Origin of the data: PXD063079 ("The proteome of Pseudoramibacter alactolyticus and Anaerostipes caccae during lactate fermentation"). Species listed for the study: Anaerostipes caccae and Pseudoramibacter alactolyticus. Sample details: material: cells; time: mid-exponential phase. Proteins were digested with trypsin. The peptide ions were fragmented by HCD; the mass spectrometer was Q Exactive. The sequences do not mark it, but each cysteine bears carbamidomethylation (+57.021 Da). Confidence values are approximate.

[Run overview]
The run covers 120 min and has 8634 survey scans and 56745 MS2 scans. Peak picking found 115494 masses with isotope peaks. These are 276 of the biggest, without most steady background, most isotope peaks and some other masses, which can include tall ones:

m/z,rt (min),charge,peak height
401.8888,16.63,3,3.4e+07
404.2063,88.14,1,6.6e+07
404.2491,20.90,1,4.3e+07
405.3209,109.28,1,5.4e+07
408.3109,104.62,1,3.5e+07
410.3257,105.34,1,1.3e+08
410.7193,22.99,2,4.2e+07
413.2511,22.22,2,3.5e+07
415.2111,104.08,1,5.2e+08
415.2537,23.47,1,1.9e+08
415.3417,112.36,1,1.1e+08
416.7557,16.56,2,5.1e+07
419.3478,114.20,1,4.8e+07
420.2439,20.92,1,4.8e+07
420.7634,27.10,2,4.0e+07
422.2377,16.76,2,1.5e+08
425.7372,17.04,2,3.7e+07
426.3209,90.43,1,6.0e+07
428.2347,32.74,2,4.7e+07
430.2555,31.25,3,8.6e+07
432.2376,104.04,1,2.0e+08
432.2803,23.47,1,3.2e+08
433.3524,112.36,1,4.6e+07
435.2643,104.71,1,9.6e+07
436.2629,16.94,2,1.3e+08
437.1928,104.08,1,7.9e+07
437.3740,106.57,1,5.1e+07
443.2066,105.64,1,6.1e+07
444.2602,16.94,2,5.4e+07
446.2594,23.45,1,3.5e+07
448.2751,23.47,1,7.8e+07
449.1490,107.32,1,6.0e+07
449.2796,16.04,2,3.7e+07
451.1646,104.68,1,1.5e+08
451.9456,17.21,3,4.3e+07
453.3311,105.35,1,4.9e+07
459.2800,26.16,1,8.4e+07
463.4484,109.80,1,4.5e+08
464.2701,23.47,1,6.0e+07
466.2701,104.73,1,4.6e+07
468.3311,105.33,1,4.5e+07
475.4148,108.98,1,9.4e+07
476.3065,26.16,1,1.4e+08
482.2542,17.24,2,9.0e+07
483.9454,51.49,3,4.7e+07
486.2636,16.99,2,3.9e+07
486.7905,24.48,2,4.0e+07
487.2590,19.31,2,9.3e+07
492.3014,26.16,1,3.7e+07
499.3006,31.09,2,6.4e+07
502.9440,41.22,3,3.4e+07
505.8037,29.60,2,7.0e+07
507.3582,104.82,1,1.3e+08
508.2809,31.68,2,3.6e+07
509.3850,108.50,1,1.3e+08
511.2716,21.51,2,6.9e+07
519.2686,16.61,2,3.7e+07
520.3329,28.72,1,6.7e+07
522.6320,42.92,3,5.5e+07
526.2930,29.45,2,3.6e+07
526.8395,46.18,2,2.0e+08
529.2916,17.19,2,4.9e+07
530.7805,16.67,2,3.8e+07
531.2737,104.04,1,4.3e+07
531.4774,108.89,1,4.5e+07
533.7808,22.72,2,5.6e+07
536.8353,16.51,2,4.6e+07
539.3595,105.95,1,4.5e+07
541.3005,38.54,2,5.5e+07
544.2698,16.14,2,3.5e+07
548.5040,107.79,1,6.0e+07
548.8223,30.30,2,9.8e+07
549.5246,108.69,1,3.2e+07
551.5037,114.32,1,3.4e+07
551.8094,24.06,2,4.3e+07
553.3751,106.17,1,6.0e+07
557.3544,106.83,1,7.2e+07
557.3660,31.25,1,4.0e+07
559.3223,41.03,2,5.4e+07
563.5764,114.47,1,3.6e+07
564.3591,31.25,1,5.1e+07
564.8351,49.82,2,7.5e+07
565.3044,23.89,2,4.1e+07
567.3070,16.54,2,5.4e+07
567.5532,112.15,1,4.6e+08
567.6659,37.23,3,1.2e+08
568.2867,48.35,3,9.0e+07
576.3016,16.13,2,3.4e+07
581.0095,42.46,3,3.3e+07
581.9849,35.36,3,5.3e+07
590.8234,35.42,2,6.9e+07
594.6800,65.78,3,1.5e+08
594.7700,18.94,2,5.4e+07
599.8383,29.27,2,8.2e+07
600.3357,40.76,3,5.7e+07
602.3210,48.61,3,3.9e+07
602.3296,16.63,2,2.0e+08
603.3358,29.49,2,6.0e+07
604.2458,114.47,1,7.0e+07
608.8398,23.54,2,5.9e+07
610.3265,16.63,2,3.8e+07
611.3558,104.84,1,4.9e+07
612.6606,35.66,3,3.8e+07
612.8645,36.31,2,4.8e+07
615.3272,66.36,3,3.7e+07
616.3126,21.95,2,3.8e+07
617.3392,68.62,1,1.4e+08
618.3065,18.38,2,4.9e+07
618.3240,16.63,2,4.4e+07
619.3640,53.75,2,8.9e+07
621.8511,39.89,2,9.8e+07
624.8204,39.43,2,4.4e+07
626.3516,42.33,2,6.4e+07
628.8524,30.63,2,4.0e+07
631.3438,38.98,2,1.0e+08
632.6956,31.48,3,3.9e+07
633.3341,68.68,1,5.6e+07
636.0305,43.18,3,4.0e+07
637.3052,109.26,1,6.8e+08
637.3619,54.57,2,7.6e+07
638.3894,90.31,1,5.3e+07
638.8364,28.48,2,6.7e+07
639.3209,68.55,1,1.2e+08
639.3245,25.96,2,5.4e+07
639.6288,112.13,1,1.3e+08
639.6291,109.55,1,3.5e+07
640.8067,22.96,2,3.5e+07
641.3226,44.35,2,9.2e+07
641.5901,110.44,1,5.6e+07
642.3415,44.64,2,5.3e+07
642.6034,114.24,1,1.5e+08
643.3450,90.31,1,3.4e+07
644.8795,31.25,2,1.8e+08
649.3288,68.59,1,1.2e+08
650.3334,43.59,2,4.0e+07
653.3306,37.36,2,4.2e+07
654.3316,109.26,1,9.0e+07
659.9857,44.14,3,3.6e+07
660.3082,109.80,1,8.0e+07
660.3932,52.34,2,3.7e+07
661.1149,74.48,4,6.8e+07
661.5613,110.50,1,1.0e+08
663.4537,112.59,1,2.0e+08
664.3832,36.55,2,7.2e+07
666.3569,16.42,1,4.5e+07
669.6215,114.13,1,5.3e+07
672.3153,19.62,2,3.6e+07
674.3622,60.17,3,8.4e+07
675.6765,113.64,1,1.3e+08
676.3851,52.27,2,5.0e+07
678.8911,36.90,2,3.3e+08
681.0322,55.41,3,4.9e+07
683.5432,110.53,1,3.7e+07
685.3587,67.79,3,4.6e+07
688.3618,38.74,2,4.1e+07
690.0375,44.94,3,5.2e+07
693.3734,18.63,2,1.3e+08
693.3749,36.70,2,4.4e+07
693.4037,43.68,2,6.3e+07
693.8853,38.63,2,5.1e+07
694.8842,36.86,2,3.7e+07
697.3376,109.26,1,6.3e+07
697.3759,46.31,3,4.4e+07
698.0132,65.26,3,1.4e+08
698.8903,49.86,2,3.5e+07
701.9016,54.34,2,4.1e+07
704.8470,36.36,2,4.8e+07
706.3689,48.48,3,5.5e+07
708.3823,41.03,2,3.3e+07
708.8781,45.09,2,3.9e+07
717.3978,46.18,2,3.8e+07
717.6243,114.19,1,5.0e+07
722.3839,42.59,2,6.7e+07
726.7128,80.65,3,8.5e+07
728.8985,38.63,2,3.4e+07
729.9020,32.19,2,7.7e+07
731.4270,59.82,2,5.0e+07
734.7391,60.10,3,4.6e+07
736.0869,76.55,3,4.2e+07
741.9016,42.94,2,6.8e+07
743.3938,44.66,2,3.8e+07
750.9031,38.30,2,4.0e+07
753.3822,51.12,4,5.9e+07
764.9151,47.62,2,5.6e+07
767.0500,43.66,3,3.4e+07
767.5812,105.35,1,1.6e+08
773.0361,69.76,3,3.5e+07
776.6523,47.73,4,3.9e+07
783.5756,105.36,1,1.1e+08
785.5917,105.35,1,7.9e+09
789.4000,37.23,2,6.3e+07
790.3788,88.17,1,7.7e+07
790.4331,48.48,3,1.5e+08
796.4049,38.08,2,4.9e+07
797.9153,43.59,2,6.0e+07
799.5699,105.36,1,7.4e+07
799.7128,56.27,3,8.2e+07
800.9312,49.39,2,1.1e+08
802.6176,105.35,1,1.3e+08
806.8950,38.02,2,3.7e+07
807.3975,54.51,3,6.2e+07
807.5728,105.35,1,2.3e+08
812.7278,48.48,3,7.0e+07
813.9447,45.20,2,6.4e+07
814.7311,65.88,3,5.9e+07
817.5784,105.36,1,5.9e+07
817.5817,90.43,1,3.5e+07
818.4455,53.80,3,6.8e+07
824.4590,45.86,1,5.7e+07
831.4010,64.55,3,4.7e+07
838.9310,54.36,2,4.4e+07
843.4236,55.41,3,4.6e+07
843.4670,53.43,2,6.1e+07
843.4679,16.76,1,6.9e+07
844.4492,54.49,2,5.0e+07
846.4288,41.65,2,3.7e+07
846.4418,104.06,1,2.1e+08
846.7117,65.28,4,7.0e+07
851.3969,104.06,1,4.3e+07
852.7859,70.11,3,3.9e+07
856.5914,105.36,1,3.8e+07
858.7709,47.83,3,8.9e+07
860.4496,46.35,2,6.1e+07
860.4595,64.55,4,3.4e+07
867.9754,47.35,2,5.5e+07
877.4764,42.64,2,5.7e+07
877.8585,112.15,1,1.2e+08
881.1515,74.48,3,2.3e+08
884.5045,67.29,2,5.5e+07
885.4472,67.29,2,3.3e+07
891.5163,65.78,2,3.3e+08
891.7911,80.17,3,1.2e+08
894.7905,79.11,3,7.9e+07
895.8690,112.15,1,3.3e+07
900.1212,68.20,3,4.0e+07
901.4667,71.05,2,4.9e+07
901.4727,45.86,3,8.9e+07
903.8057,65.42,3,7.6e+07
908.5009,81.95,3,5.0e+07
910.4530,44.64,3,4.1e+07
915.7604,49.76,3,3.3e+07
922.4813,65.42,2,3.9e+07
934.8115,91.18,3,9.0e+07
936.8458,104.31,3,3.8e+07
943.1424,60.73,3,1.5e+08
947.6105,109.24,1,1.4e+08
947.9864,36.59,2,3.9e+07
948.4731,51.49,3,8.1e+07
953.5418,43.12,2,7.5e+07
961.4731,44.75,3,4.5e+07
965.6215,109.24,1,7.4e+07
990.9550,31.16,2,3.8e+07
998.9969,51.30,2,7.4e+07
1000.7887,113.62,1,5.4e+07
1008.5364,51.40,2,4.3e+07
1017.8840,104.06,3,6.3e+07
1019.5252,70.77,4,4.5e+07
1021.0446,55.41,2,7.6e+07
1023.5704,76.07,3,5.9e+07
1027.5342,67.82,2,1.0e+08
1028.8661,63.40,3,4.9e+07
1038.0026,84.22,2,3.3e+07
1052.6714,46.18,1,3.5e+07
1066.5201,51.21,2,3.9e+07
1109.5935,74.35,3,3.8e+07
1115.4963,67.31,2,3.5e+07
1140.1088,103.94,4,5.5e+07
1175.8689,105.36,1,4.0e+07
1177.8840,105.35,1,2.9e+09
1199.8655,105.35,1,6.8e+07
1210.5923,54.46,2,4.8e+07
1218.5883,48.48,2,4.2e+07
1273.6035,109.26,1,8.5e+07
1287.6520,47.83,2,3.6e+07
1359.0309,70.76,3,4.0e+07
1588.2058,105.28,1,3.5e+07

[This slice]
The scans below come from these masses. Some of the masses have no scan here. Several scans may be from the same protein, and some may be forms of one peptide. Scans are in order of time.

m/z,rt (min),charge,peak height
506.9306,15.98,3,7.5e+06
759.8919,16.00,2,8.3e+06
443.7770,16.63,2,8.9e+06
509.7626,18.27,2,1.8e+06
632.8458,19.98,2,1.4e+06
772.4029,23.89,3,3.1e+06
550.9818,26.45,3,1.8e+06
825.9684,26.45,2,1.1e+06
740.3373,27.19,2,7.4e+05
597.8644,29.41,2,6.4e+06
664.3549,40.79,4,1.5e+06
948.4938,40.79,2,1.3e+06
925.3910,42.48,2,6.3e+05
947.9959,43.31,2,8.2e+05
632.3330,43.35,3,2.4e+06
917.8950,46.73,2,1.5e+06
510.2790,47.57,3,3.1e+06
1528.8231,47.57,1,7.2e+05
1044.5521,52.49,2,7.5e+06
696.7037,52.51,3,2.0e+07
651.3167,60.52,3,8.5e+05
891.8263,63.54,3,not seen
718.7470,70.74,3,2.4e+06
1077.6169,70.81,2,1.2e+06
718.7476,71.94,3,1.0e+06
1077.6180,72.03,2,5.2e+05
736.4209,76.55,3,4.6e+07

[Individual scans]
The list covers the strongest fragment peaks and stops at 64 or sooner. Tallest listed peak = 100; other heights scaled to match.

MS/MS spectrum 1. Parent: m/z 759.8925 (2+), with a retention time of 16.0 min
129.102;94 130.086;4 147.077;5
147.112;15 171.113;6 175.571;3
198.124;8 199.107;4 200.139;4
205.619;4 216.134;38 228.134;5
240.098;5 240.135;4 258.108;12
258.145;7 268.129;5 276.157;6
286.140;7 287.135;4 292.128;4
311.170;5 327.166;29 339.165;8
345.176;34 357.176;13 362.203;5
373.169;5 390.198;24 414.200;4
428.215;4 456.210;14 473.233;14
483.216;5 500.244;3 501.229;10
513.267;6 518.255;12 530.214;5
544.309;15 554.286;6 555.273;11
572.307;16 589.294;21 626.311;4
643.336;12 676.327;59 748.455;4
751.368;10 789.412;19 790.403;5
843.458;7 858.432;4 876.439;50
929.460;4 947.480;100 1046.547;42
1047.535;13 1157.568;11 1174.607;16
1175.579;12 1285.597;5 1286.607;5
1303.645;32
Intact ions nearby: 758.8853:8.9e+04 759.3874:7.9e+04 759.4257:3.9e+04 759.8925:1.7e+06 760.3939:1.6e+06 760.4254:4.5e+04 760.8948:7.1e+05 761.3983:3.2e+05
Potential peptides:
- SKEQVASISAQNEK (99%)
Protein: Chaperonin GroEL (groL, E6MF26)
Ion assignments: 147.112 = y1; 276.157 = y2; 390.198 = y3; 518.255 = y4; 589.294 = y5; 676.327 = y6; 789.412 = y7; 876.439 = y8; 947.480 = y9; 1046.547 = y10; 1174.607 = y11; 1303.645 = y12; 216.134 = b2; 345.176 = b3; 473.233 = b4; 572.307 = b5; 643.336 = b6; 843.458 = b8; 129.102 = y1-H2O; 130.086 = y1-NH3; 258.145 = y2-H2O; 373.169 = y3-NH3; 500.244 = y4-H2O; 501.229 = y4-NH3; 858.432 = y8-H2O; 929.460 = y9-H2O; 1157.568 = y11-NH3; 1286.607 = y12-NH3; 198.124 = b2-H2O; 199.107 = b2-NH3; 327.166 = b3-H2O; 456.210 = b4-NH3; 554.286 = b5-H2O; 555.273 = b5-NH3; 626.311 = b6-NH3; 357.176 = b7-NH3(2+); 544.309 = a5; 751.368 = prec-NH3(2+); 171.113 = int(VA); 200.139 = int(QV-CO); 228.134 = int(QV); 240.098 = int(EQ-H2O); 258.108 = int(EQ); 287.135 = int(SAQ); 428.215 = int(EQVA)

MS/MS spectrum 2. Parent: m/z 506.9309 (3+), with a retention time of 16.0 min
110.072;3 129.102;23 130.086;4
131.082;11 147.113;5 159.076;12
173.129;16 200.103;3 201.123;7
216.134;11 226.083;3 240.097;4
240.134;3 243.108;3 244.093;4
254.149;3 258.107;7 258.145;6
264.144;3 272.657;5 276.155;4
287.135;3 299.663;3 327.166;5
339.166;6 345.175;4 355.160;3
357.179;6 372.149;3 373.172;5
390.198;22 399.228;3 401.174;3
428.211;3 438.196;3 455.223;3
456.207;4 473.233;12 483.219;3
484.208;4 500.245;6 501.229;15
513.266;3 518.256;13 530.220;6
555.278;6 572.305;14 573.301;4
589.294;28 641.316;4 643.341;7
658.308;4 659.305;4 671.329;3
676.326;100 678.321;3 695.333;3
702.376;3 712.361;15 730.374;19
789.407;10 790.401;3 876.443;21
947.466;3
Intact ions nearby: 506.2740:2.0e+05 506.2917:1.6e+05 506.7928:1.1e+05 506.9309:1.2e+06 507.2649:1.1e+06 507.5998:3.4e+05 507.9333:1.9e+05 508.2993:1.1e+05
Same neutral mass as scan 1, at another charge and at about the same time. Shared peaks include that scan's y1, y2, y3, y4, y5, y6, y7 and y8.
Potential peptides:
- SKEQVASISAQNEK (99%)
Protein: Chaperonin GroEL (groL, E6MF26)
Ion assignments: 147.113 = y1; 276.155 = y2; 390.198 = y3; 518.256 = y4; 589.294 = y5; 676.326 = y6; 789.407 = y7; 876.443 = y8; 216.134 = b2; 345.175 = b3; 473.233 = b4; 572.305 = b5; 643.341 = b6; 730.374 = b7; 129.102 = y1-H2O; 130.086 = y1-NH3; 258.145 = y2-H2O; 373.172 = y3-NH3; 500.245 = y4-H2O; 501.229 = y4-NH3; 658.308 = y6-H2O; 659.305 = y6-NH3; 327.166 = b3-H2O; 455.223 = b4-H2O; 456.207 = b4-NH3; 555.278 = b5-NH3; 712.361 = b7-H2O; 357.179 = b7-NH3(2+); 678.321 = b13-NH3(2+); 702.376 = a7; 131.082 = int(AS-CO); 159.076 = int(AS); 173.129 = int(SI-CO); 200.103 = int(AQ); 201.123 = int(SI); 226.083 = int(NE-H2O); 240.097 = int(EQ-H2O); 243.108 = int(QN); 244.093 = int(NE); 258.107 = int(EQ); 287.135 = int(SAQ); 372.149 = int(QNE); 401.174 = int(SAQN); 428.211 = int(EQVA)

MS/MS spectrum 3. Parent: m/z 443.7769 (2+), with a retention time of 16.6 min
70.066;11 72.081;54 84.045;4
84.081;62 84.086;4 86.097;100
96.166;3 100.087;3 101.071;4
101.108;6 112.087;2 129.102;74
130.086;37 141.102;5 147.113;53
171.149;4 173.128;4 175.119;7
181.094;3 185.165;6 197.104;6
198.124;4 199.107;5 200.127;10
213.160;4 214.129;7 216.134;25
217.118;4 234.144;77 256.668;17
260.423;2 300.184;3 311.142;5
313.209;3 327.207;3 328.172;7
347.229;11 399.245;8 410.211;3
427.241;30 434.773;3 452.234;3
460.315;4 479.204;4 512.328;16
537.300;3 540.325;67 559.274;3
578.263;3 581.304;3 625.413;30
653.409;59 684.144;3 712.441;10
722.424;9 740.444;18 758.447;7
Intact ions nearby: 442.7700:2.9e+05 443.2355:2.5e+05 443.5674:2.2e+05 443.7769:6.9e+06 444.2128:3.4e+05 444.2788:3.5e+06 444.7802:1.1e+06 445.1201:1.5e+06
Potential peptides:
- GRNVLLSK (99%)
Protein: Chaperonin GroEL (groL, E6MF26)
Ion assignments: 147.113 = y1; 234.144 = y2; 347.229 = y3; 460.315 = y4; 214.129 = b2; 328.172 = b3; 427.241 = b4; 540.325 = b5; 653.409 = b6; 327.207 = b6(2+); 740.444 = b7; 129.102 = y1-H2O; 130.086 = y1-NH3; 216.134 = y2-H2O; 217.118 = y2-NH3; 197.104 = b2-NH3; 311.142 = b3-NH3; 410.211 = b4-NH3; 722.424 = b7-H2O; 399.245 = a4; 512.328 = a5; 625.413 = a6; 434.773 = prec-H2O(2+); 185.165 = int(VL-CO); 213.160 = int(VL); 72.081 = imm V; 84.081 = imm K-NH3; 86.097 = imm L/I; 101.108 = imm K; 112.087 = imm R-NH3

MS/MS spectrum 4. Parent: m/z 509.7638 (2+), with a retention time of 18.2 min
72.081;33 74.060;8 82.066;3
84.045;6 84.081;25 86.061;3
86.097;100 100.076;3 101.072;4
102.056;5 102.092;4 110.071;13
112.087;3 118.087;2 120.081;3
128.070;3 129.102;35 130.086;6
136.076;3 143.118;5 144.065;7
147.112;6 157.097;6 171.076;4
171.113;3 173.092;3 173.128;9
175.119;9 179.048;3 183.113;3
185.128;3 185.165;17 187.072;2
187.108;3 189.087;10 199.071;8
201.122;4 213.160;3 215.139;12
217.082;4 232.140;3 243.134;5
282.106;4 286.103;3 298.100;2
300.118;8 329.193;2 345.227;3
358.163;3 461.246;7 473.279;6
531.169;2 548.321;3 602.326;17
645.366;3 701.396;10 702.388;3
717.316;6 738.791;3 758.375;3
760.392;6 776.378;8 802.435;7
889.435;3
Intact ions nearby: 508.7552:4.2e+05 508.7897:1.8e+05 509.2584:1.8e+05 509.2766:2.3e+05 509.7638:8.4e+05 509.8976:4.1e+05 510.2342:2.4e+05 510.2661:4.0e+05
Potential peptides:
- DTTVEQLGR (99%)
Protein: Chaperonin GroEL (groL, E6MF26)
Ion assignments: 175.119 = y1; 232.140 = y2; 345.227 = y3; 473.279 = y4; 602.326 = y5; 701.396 = y6; 802.435 = y7; 217.082 = b2; 199.071 = b2-H2O; 300.118 = b3-H2O; 189.087 = a2; 143.118 = int(LG-CO); 171.113 = int(LG); 173.128 = int(TV-CO); 183.113 = int(TV-H2O); 201.122 = int(TV); 72.081 = imm V; 74.060 = imm T; 84.045 = imm E-H2O; 86.097 = imm L/I; 101.072 = imm Q; 102.056 = imm E; 112.087 = imm R-NH3

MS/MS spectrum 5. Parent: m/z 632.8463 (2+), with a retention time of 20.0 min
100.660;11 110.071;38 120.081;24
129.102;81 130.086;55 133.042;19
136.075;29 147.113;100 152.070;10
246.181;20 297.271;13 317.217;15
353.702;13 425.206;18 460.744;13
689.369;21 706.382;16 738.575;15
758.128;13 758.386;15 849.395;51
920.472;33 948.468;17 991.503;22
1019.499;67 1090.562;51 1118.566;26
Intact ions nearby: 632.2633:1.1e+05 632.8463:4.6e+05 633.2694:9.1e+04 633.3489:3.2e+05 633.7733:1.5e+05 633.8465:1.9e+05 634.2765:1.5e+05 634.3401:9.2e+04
Potential peptides:
- LRGTFNCVAVK (99%)
Protein: Chaperonin GroEL (groL, E6MF26)
Ion assignments: 147.113 = y1; 246.181 = y2; 317.217 = y3; 689.369 = b6; 849.395 = b7; 425.206 = b7(2+); 948.468 = b8; 1019.499 = b9; 1118.566 = b10; 129.102 = y1-H2O; 130.086 = y1-NH3; 920.472 = y8-H2O; 460.744 = y8-H2O(2+); 991.503 = a9; 120.081 = imm F; 133.042 = imm C(cam)

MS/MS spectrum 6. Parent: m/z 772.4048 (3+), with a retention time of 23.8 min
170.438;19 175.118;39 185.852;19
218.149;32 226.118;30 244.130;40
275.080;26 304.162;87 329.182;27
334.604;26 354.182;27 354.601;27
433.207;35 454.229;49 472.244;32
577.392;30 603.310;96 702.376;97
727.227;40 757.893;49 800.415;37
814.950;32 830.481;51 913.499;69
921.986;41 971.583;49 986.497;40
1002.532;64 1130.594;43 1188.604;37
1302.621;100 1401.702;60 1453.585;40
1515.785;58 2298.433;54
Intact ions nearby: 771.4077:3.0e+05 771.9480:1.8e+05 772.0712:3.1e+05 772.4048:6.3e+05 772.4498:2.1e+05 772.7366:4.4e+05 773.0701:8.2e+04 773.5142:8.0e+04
Potential peptides:
- VDKENTIIVDGQGDKVAVEER picked at isotope +1 (99%)
Protein: Chaperonin GroEL (groL, E6MF26)
Ion assignments: 175.118 = y1; 304.162 = y2; 433.207 = y3; 603.310 = y5; 702.376 = y6; 830.481 = y7; 1002.532 = y9; 1130.594 = y10; 1302.621 = y12; 1401.702 = y13; 757.893 = y14(2+); 921.986 = y17(2+); 986.497 = y18(2+); 472.244 = b4; 800.415 = b7; 913.499 = b8; 454.229 = b4-H2O; 244.130 = int(DK); 329.182 = int(NTI)

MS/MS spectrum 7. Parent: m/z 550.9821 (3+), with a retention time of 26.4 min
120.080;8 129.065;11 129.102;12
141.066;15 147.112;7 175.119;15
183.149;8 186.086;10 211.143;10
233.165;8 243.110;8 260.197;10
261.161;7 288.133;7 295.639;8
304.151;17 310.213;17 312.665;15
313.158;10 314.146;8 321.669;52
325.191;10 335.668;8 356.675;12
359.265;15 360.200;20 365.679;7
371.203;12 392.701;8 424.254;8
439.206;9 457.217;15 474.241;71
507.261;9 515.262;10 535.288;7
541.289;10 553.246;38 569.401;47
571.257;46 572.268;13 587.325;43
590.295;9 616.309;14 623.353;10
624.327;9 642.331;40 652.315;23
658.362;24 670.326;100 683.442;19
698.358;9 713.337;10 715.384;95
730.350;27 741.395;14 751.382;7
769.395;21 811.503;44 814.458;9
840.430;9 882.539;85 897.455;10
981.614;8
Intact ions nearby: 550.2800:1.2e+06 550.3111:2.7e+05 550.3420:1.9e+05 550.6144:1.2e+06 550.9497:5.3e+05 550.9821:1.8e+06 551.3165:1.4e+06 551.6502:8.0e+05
Potential peptides:
- EGNRNVVAGANPIVLK (99%)
Protein: Chaperonin GroEL (groL, E6MF26)
Ion assignments: 147.112 = y1; 260.197 = y2; 359.265 = y3; 569.401 = y5; 683.442 = y6; 811.503 = y8; 882.539 = y9; 981.614 = y10; 457.217 = b4; 571.257 = b5; 670.326 = b6; 335.668 = b6(2+); 769.395 = b7; 840.430 = b8; 897.455 = b9; 590.295 = b12(2+); 129.102 = y1-H2O; 439.206 = b4-H2O; 553.246 = b5-H2O; 652.315 = b6-H2O; 751.382 = b7-H2O; 642.331 = a6; 741.395 = a7; 129.065 = int(AG); 183.149 = int(PI-CO); 186.086 = int(AN); 211.143 = int(PI); 243.110 = int(GAN); 310.213 = int(PIV); 314.146 = int(AGAN); 424.254 = int(NPIV)

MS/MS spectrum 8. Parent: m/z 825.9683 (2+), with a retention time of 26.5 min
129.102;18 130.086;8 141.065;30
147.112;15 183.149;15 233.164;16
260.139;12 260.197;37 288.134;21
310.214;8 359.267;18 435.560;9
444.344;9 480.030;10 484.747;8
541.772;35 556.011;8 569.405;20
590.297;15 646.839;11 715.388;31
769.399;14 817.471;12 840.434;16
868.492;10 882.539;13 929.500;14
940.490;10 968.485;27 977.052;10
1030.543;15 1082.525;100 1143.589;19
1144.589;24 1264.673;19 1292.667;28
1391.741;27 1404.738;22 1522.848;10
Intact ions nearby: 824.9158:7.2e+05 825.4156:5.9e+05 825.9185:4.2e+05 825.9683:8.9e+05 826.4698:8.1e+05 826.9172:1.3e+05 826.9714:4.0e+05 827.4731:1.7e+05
Same neutral mass as scan 7, at another charge and at about the same time. Recurring here: that scan's b7, b8, b12(2+), y1, y2, y3, y5 and y9.
Potential peptides:
- EGNRNVVAGANPIVLK (99%)
Protein: Chaperonin GroEL (groL, E6MF26)
Ion assignments: 147.112 = y1; 260.197 = y2; 359.267 = y3; 569.405 = y5; 882.539 = y9; 769.399 = b7; 840.434 = b8; 968.485 = b10; 484.747 = b10(2+); 1082.525 = b11; 541.772 = b11(2+); 590.297 = b12(2+); 1292.667 = b13; 646.839 = b13(2+); 1391.741 = b14; 129.102 = y1-H2O; 130.086 = y1-NH3; 940.490 = a10; 1264.673 = a13; 817.471 = prec-NH3(2+); 310.214 = int(PIV)

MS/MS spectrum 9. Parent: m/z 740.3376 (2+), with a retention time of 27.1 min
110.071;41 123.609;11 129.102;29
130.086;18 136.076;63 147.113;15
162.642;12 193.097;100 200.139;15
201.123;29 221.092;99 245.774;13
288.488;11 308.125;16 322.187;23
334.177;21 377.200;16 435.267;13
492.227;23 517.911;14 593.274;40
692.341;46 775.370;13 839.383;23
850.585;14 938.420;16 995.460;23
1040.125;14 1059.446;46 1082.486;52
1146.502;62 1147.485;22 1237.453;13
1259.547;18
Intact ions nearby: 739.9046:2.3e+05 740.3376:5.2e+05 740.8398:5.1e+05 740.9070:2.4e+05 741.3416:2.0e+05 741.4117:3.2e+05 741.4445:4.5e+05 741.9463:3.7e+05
Potential peptides:
- GYLSGYM[Oxidation]VTDTEK (99%)
Protein: Chaperonin GroEL (groL, E6MF26)
Ion assignments: 147.113 = y1; 377.200 = y3; 492.227 = y4; 593.274 = y5; 692.341 = y6; 839.383 = y7; 1059.446 = y9; 1146.502 = y10; 221.092 = b2; 334.177 = b3; 129.102 = y1-H2O; 130.086 = y1-NH3; 995.460 = y9-CH4SO; 193.097 = a2; 201.123 = int(LS); 308.125 = int(SGY); 136.076 = imm Y

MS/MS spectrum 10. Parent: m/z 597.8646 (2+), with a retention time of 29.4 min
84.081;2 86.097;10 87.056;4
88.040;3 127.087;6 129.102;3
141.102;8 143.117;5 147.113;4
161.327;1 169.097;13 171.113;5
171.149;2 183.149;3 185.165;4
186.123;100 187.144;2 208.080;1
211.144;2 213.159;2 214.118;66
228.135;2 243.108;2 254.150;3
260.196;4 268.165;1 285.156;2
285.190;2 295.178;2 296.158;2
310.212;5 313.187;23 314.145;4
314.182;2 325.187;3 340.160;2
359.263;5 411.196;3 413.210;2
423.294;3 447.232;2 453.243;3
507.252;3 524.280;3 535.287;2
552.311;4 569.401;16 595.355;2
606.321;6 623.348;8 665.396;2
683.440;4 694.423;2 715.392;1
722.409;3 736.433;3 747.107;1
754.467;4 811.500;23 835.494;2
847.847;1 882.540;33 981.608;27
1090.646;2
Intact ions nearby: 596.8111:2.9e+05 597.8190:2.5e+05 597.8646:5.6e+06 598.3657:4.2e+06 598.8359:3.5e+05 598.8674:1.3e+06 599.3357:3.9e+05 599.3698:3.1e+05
Against scan 8, the neutral mass is about 456.21 Da lighter. The peaks in common include scan 8's y1, y2, y3, y5 and y9. Shifted by that mass: scan 8's b7 to 313.187 (b3 here).
Potential peptides:
- NVVAGANPIVLK (99%)
Protein: Chaperonin GroEL (groL, E6MF26)
Ion assignments: 147.113 = y1; 260.196 = y2; 359.263 = y3; 569.401 = y5; 683.440 = y6; 811.500 = y8; 882.540 = y9; 981.608 = y10; 214.118 = b2; 313.187 = b3; 129.102 = y1-H2O; 295.178 = b3-H2O; 296.158 = b3-NH3; 87.056 = a1; 186.123 = a2; 285.190 = a3; 143.117 = int(VA-CO); 171.113 = int(VA); 183.149 = int(PI-CO); 185.165 = int(IV-CO); 211.144 = int(PI); 213.159 = int(IV); 228.135 = int(VAG); 243.108 = int(GAN); 310.212 = int(PIV); 314.145 = int(AGAN); 325.187 = int(NPI); 340.160 = int(GANP); 423.294 = int(PIVL); 84.081 = imm K-NH3; 86.097 = imm L/I

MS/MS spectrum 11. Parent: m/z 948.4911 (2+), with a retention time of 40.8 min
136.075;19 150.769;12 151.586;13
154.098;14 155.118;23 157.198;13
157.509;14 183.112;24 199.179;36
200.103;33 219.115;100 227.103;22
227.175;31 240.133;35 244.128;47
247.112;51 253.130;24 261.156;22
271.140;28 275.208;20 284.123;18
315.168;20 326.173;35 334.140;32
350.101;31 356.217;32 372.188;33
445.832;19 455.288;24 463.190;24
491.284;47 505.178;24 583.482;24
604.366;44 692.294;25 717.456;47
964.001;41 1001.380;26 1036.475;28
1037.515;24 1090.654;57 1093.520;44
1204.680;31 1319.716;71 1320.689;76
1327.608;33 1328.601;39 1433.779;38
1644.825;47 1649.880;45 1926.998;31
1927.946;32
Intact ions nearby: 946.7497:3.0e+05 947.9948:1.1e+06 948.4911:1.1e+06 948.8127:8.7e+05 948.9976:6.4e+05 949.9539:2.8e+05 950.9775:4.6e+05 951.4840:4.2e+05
Potential peptides:
- M[Oxidation]VSELDN[Deamidated]PYILITDKK (25%)
Protein: Chaperonin GroEL (groL, E6MF26), if the peptide is right
Ion assignments: 275.208 = y2; 491.284 = y4; 604.366 = y5; 717.456 = y6; 1090.654 = y9; 1320.689 = y11; 1433.779 = y12; 1649.880 = y14; 247.112 = b2; 334.140 = b3; 463.190 = b4; 183.112 = b2-CH4SO; 219.115 = a2; 136.075 = imm Y

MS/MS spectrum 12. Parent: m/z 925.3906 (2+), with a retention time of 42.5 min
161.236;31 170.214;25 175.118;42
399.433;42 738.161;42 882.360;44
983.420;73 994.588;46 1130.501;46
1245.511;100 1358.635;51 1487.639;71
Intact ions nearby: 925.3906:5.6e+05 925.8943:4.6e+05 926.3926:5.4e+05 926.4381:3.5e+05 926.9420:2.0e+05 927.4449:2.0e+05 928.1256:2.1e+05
Potential peptides:
- GM[Oxidation]GTELDFTEGMQFDR (90%)
Protein: Chaperonin GroEL (groL, E6MF26)
Ion assignments: 175.118 = y1; 983.420 = y8; 1245.511 = y10; 1487.639 = y12

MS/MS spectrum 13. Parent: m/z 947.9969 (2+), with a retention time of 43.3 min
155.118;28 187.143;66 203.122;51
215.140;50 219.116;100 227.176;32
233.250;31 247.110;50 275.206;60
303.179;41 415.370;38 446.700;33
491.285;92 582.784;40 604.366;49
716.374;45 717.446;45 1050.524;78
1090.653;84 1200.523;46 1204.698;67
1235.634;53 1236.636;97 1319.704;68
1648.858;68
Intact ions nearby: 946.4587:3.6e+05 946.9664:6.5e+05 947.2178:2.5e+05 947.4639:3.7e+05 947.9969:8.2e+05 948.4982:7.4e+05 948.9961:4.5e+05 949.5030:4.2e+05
Potential peptides:
- M[Oxidation]VSELDNPYILITDKK (99%)
Protein: Chaperonin GroEL (groL, E6MF26)
Ion assignments: 275.206 = y2; 491.285 = y4; 604.366 = y5; 717.446 = y6; 1090.653 = y9; 1204.698 = y10; 1319.704 = y11; 1648.858 = y14; 247.110 = b2; 219.116 = a2; 187.143 = int(IT-CO); 215.140 = int(IT); 227.176 = int(IL)

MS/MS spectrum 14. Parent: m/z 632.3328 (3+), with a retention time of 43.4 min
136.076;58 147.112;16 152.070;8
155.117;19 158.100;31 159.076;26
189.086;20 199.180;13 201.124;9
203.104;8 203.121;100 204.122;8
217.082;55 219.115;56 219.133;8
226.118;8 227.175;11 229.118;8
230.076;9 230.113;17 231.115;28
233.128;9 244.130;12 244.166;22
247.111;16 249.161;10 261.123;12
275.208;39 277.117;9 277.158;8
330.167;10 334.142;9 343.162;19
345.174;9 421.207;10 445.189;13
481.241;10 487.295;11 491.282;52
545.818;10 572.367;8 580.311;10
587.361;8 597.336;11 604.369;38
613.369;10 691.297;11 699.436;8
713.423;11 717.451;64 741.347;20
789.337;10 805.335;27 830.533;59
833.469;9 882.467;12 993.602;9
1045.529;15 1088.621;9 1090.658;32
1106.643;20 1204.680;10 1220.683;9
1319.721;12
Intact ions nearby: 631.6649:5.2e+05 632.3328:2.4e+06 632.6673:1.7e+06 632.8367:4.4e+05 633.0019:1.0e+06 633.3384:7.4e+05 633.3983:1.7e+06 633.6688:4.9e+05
The same neutral mass as scan 13, at another charge and at about the same time. The peaks in common include that scan's b2, y2, y4, y5, y6, y9, y10 and y11.
Potential peptides:
- M[Oxidation]VSELDNPYILITDKK (99%)
Protein: Chaperonin GroEL (groL, E6MF26)
Ion assignments: 147.112 = y1; 275.208 = y2; 491.282 = y4; 604.369 = y5; 717.451 = y6; 830.533 = y7; 993.602 = y8; 1090.658 = y9; 1204.680 = y10; 1319.721 = y11; 247.111 = b2; 334.142 = b3; 691.297 = b6; 805.335 = b7; 699.436 = y6-H2O; 219.115 = a2; 189.086 = int(SE-CO); 199.180 = int(IL-CO); 201.124 = int(LD-CO); 217.082 = int(SE); 227.175 = int(IL); 229.118 = int(LD); 230.076 = int(DN); 233.128 = int(PY-CO); 244.130 = int(DK); 261.123 = int(PY); 330.167 = int(SEL); 343.162 = int(LDN); 345.174 = int(TDK); 445.189 = int(SELD); 487.295 = int(PYIL); 136.076 = imm Y

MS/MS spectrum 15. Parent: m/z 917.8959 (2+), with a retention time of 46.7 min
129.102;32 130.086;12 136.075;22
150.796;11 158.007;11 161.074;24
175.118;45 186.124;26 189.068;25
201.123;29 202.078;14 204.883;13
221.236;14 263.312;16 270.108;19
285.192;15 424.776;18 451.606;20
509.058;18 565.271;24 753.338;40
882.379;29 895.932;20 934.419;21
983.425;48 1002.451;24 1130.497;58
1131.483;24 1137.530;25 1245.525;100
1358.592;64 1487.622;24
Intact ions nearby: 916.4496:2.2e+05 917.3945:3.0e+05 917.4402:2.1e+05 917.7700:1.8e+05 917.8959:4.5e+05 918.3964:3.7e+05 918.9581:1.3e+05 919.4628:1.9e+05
Potential peptides:
- GMGTELDFTEGMQFDR picked at isotope +1 (99%)
Protein: Chaperonin GroEL (groL, E6MF26)
Ion assignments: 175.118 = y1; 565.271 = y4; 753.338 = y6; 882.379 = y7; 983.425 = y8; 1130.497 = y9; 1245.525 = y10; 1358.592 = y11; 1487.622 = y12; 189.068 = b2; 161.074 = a2

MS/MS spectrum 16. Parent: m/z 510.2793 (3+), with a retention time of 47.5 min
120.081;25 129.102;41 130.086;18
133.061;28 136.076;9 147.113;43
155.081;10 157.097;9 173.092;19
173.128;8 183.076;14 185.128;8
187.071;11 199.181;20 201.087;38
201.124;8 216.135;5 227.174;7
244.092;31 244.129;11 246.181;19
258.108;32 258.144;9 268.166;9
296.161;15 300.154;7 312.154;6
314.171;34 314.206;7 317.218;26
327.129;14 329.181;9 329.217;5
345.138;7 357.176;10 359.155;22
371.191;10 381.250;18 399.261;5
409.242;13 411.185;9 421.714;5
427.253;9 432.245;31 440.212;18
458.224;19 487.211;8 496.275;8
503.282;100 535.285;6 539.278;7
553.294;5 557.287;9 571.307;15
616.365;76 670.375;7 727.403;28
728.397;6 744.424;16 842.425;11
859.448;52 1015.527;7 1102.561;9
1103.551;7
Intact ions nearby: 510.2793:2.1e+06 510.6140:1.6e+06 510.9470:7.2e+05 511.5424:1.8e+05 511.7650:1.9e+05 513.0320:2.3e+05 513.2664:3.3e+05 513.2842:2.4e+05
Potential peptides:
- EALISGVDQLADAVK (99%)
Protein: Chaperonin GroEL (groL, E6MF26)
Ion assignments: 147.113 = y1; 246.181 = y2; 317.218 = y3; 432.245 = y4; 503.282 = y5; 616.365 = y6; 744.424 = y7; 859.448 = y8; 1102.561 = y11; 201.087 = b2; 314.171 = b3; 427.253 = b4; 571.307 = b6; 670.375 = b7; 129.102 = y1-H2O; 130.086 = y1-NH3; 727.403 = y7-NH3; 842.425 = y8-NH3; 421.714 = y8-NH3(2+); 183.076 = b2-H2O; 296.161 = b3-H2O; 409.242 = b4-H2O; 496.275 = b5-H2O; 553.294 = b6-H2O; 173.092 = a2; 399.261 = a4; 157.097 = int(GV); 173.128 = int(IS-CO); 185.128 = int(AL); 187.071 = int(AD); 199.181 = int(LI-CO); 201.124 = int(IS); 227.174 = int(LI); 244.092 = int(DQ); 244.129 = int(SGV); 258.108 = int(ADA); 258.144 = int(ISG); 300.154 = int(LAD); 314.206 = int(LIS); 357.176 = int(DQL); 359.155 = int(SGVD); 371.191 = int(LADA)

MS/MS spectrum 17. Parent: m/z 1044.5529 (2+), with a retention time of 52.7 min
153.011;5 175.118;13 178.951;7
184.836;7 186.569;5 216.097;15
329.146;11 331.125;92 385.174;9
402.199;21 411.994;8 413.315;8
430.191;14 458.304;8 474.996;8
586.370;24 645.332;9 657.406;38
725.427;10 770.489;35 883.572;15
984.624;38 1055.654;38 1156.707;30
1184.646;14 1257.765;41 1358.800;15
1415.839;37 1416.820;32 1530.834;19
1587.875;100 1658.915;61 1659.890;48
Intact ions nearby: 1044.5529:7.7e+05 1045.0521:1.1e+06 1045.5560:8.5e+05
Potential peptides:
- TNDVAGDGTTTATLLAQAIVR (99%)
Protein: Chaperonin GroEL (groL, E6MF26)
Ion assignments: 175.118 = y1; 458.304 = y4; 586.370 = y5; 657.406 = y6; 770.489 = y7; 883.572 = y8; 984.624 = y9; 1055.654 = y10; 1156.707 = y11; 1257.765 = y12; 1358.800 = y13; 1415.839 = y14; 1530.834 = y15; 1587.875 = y16; 1658.915 = y17; 216.097 = b2; 331.125 = b3; 430.191 = b4; 402.199 = a4; 329.146 = int(NDV)

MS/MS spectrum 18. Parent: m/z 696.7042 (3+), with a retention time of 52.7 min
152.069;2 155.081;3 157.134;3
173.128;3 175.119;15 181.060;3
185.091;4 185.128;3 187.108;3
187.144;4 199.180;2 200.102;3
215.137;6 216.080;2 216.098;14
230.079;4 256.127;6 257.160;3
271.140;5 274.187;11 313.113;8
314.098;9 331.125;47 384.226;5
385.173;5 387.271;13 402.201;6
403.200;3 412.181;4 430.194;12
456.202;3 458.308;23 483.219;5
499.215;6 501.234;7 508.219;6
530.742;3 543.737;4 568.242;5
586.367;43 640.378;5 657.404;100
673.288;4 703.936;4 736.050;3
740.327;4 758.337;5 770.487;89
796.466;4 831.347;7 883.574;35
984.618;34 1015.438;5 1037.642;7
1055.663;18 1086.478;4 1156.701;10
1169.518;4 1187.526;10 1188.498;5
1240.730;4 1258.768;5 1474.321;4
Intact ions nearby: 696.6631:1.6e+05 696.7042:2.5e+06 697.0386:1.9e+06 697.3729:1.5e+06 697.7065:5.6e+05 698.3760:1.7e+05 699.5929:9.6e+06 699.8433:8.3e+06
The same neutral mass as scan 17, in a different charge state and at about the same time. Recurring here: scan 17's y4, y5, y6, y7, y8, y9, y10 and y11.
Potential peptides:
- TNDVAGDGTTTATLLAQAIVR (99%)
Protein: Chaperonin GroEL (groL, E6MF26)
Ion assignments: 175.119 = y1; 274.187 = y2; 387.271 = y3; 458.308 = y4; 586.367 = y5; 657.404 = y6; 770.487 = y7; 883.574 = y8; 984.618 = y9; 1055.663 = y10; 1156.701 = y11; 216.098 = b2; 331.125 = b3; 430.194 = b4; 501.234 = b5; 831.347 = b9; 257.160 = y2-NH3; 640.378 = y6-NH3; 1037.642 = y10-H2O; 1240.730 = y12-NH3; 313.113 = b3-H2O; 314.098 = b3-NH3; 412.181 = b4-H2O; 483.219 = b5-H2O; 1015.438 = b11-H2O; 1086.478 = b12-H2O; 1187.526 = b13-H2O; 1188.498 = b13-NH3; 157.134 = int(LA-CO); 185.128 = int(LA); 187.144 = int(TL-CO); 200.102 = int(AQ); 215.137 = int(TL); 230.079 = int(ND); 271.140 = int(AQA); 384.226 = int(LAQA)

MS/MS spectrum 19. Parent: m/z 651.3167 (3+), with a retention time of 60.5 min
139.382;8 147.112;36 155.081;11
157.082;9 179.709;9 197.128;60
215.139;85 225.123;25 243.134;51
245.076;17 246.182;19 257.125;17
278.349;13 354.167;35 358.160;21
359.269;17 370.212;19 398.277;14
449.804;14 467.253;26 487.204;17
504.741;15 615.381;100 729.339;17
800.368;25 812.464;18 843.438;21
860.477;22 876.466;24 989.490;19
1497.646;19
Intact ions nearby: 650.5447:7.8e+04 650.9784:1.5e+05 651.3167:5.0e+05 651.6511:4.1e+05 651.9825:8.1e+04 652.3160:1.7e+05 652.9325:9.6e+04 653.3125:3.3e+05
Potential peptides:
- EIELEDAFENM[Oxidation]GAQIVK (50%)
- EIELEDAFENM[Oxidation]GAQLVK (50%)
The I/L forms fit the peaks equally well.
Protein: Chaperonin GroEL (groL, E6MF26)
Ion assignments, assuming the first: 147.112 = y1; 246.182 = y2; 359.269 = y3; 615.381 = y6; 876.466 = y8; 243.134 = b2; 729.339 = b6; 800.368 = b7; 812.464 = y8-CH4SO; 225.123 = b2-H2O; 354.167 = b3-H2O; 467.253 = b4-H2O; 215.139 = a2; 245.076 = int(ED); 257.125 = int(GAQ); 358.160 = int(LED); 370.212 = int(GAQI); 487.204 = int(ELED)

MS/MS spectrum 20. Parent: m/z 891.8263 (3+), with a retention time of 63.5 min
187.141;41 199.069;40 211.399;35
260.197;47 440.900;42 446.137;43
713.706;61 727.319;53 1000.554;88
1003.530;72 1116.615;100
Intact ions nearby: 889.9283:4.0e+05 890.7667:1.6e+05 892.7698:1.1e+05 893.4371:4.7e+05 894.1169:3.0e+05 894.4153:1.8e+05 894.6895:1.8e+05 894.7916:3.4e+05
Potential peptides:
- KAM[Oxidation]LQDIAILTGGQVISEEVGLELK picked at isotope +2 (60%)
Protein: Chaperonin GroEL (groL, E6MF26), if the peptide is right
Ion assignments: 260.197 = y2; 1003.530 = y9; 1116.615 = y10; 1000.554 = b9

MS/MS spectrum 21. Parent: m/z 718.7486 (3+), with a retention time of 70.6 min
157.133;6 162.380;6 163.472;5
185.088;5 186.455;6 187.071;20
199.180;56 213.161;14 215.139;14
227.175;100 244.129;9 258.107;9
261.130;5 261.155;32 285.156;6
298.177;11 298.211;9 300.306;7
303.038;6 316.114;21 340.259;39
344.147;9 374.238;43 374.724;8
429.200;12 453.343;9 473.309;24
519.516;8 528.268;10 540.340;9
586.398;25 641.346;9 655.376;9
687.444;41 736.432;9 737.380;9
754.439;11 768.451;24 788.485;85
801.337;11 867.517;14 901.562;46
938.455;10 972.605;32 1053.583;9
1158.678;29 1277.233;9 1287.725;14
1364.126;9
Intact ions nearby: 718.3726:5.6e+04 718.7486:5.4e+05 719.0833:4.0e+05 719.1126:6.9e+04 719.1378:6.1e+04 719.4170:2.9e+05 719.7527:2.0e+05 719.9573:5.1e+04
Potential peptides:
- LLIIAEDVEGEALTTLVLNK (99%)
Protein: Chaperonin GroEL (groL, E6MF26)
Ion assignments: 261.155 = y2; 374.238 = y3; 473.309 = y4; 586.398 = y5; 687.444 = y6; 788.485 = y7; 901.562 = y8; 972.605 = y9; 1158.678 = y11; 1287.725 = y12; 227.175 = b2; 340.259 = b3; 453.343 = b4; 768.451 = b7; 867.517 = b8; 1053.583 = b10; 244.129 = y2-NH3; 199.180 = a2; 187.071 = int(EG); 213.161 = int(LV); 215.139 = int(LT); 258.107 = int(GEA); 298.211 = int(IIA); 316.114 = int(AED); 344.147 = int(EDV); 429.200 = int(IAED)

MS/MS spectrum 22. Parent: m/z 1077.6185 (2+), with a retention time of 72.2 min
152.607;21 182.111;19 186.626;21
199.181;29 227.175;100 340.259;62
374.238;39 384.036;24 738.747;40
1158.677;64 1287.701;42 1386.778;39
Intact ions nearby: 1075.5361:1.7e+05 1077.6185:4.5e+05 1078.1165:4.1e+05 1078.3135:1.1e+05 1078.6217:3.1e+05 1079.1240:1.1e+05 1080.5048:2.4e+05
Same neutral mass as scan 21, in a different charge state, but 2 min later. Recurring here: scan 21's b2, b3, y3, y11 and y12.
Potential peptides:
- LLIIAEDVEGEALTTLVLNK (90%)
Protein: Chaperonin GroEL (groL, E6MF26)
Ion assignments: 374.238 = y3; 1158.677 = y11; 1287.701 = y12; 1386.778 = y13; 227.175 = b2; 340.259 = b3; 199.181 = a2

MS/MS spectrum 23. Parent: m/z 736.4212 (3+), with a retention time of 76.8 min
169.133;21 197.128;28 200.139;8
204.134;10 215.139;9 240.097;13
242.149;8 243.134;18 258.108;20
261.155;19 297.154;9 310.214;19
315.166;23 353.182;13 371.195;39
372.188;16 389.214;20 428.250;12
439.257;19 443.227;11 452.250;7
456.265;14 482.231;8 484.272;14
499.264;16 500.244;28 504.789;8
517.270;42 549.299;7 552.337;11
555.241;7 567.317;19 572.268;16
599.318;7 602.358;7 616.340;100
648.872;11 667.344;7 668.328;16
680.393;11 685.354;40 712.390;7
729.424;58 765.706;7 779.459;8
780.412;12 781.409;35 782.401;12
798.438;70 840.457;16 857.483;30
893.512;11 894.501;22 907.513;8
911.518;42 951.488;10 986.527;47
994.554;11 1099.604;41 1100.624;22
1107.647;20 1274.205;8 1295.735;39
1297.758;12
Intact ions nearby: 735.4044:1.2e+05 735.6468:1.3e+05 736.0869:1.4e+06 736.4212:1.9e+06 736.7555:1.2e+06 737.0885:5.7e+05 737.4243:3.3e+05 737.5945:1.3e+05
Potential peptides:
- ISNIQEILPVLEQIVQQGGK picked at isotope +1 (99%)
Protein: Chaperonin GroEL (groL, E6MF26)
Ion assignments: 204.134 = y2; 261.155 = y3; 389.214 = y4; 517.270 = y5; 616.340 = y6; 729.424 = y7; 857.483 = y8; 986.527 = y9; 1099.604 = y10; 1295.735 = y12; 315.166 = b3; 428.250 = b4; 685.354 = b6; 798.438 = b7; 911.518 = b8; 1107.647 = b10; 372.188 = y4-NH3; 500.244 = y5-NH3; 599.318 = y6-NH3; 840.457 = y8-NH3; 994.554 = y18-H2O(2+); 297.154 = b3-H2O; 667.344 = b6-H2O; 668.328 = b6-NH3; 781.409 = b7-NH3; 893.512 = b8-H2O; 169.133 = int(PV-CO); 197.128 = int(PV); 215.139 = int(EI-CO); 240.097 = int(QE-H2O); 242.149 = int(IQ); 243.134 = int(EI); 258.108 = int(QE); 310.214 = int(LPV); 353.182 = int(IQE-H2O); 371.195 = int(IQE); 439.257 = int(PVLE); 443.227 = int(SNIQ); 567.317 = int(PVLEQ); 680.393 = int(PVLEQI)

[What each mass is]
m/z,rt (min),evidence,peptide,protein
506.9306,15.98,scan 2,SKEQVASISAQNEK,groL
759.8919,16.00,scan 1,SKEQVASISAQNEK,groL
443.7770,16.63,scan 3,GRNVLLSK,groL
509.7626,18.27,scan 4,DTTVEQLGR,groL
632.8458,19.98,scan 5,LRGTFNCVAVK,groL
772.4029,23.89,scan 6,VDKENTIIVDGQGDKVAVEER picked at isotope +1,groL
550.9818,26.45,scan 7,EGNRNVVAGANPIVLK,groL
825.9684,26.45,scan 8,EGNRNVVAGANPIVLK,groL
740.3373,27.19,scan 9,GYLSGYM[Oxidation]VTDTEK,groL
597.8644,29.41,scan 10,NVVAGANPIVLK,groL
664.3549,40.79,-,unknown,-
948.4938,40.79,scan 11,M[Oxidation]VSELDN[Deamidated]PYILITDKK (only a guess),"groL, if the peptide is right"
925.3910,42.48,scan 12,GM[Oxidation]GTELDFTEGMQFDR,groL
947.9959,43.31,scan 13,M[Oxidation]VSELDNPYILITDKK,groL
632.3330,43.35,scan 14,M[Oxidation]VSELDNPYILITDKK,groL
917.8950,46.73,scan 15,GMGTELDFTEGMQFDR picked at isotope +1,groL
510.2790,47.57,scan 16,EALISGVDQLADAVK,groL
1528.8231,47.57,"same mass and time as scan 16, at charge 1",EALISGVDQLADAVK,groL
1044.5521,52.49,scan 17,TNDVAGDGTTTATLLAQAIVR,groL
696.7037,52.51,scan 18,TNDVAGDGTTTATLLAQAIVR,groL
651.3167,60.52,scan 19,EIELEDAFENM[Oxidation]GAQIVK (I or L uncertain),groL
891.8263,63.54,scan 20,KAM[Oxidation]LQDIAILTGGQVISEEVGLELK picked at isotope +2 (uncertain),"groL, if the peptide is right"
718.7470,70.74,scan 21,LLIIAEDVEGEALTTLVLNK,groL
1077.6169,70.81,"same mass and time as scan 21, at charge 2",LLIIAEDVEGEALTTLVLNK,groL
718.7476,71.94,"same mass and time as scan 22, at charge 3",LLIIAEDVEGEALTTLVLNK,groL
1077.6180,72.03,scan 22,LLIIAEDVEGEALTTLVLNK,groL
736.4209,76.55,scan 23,ISNIQEILPVLEQIVQQGGK picked at isotope +1,groL

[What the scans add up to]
- Scans 1, 2, 3, 4, 5, 6, 7, 8, 9, 10, 12, 13, 14, 15, 16, 17, 18, 19, 21, 22 and 23: 15 peptides of Chaperonin GroEL (groL, E6MF26). These scans cover residues 13-27, 34-41, 58-74, 80-116, 142-155, 180-275, 309-317 and 323-343 of its 542 residues. Scans 11 and 20 may belong here too.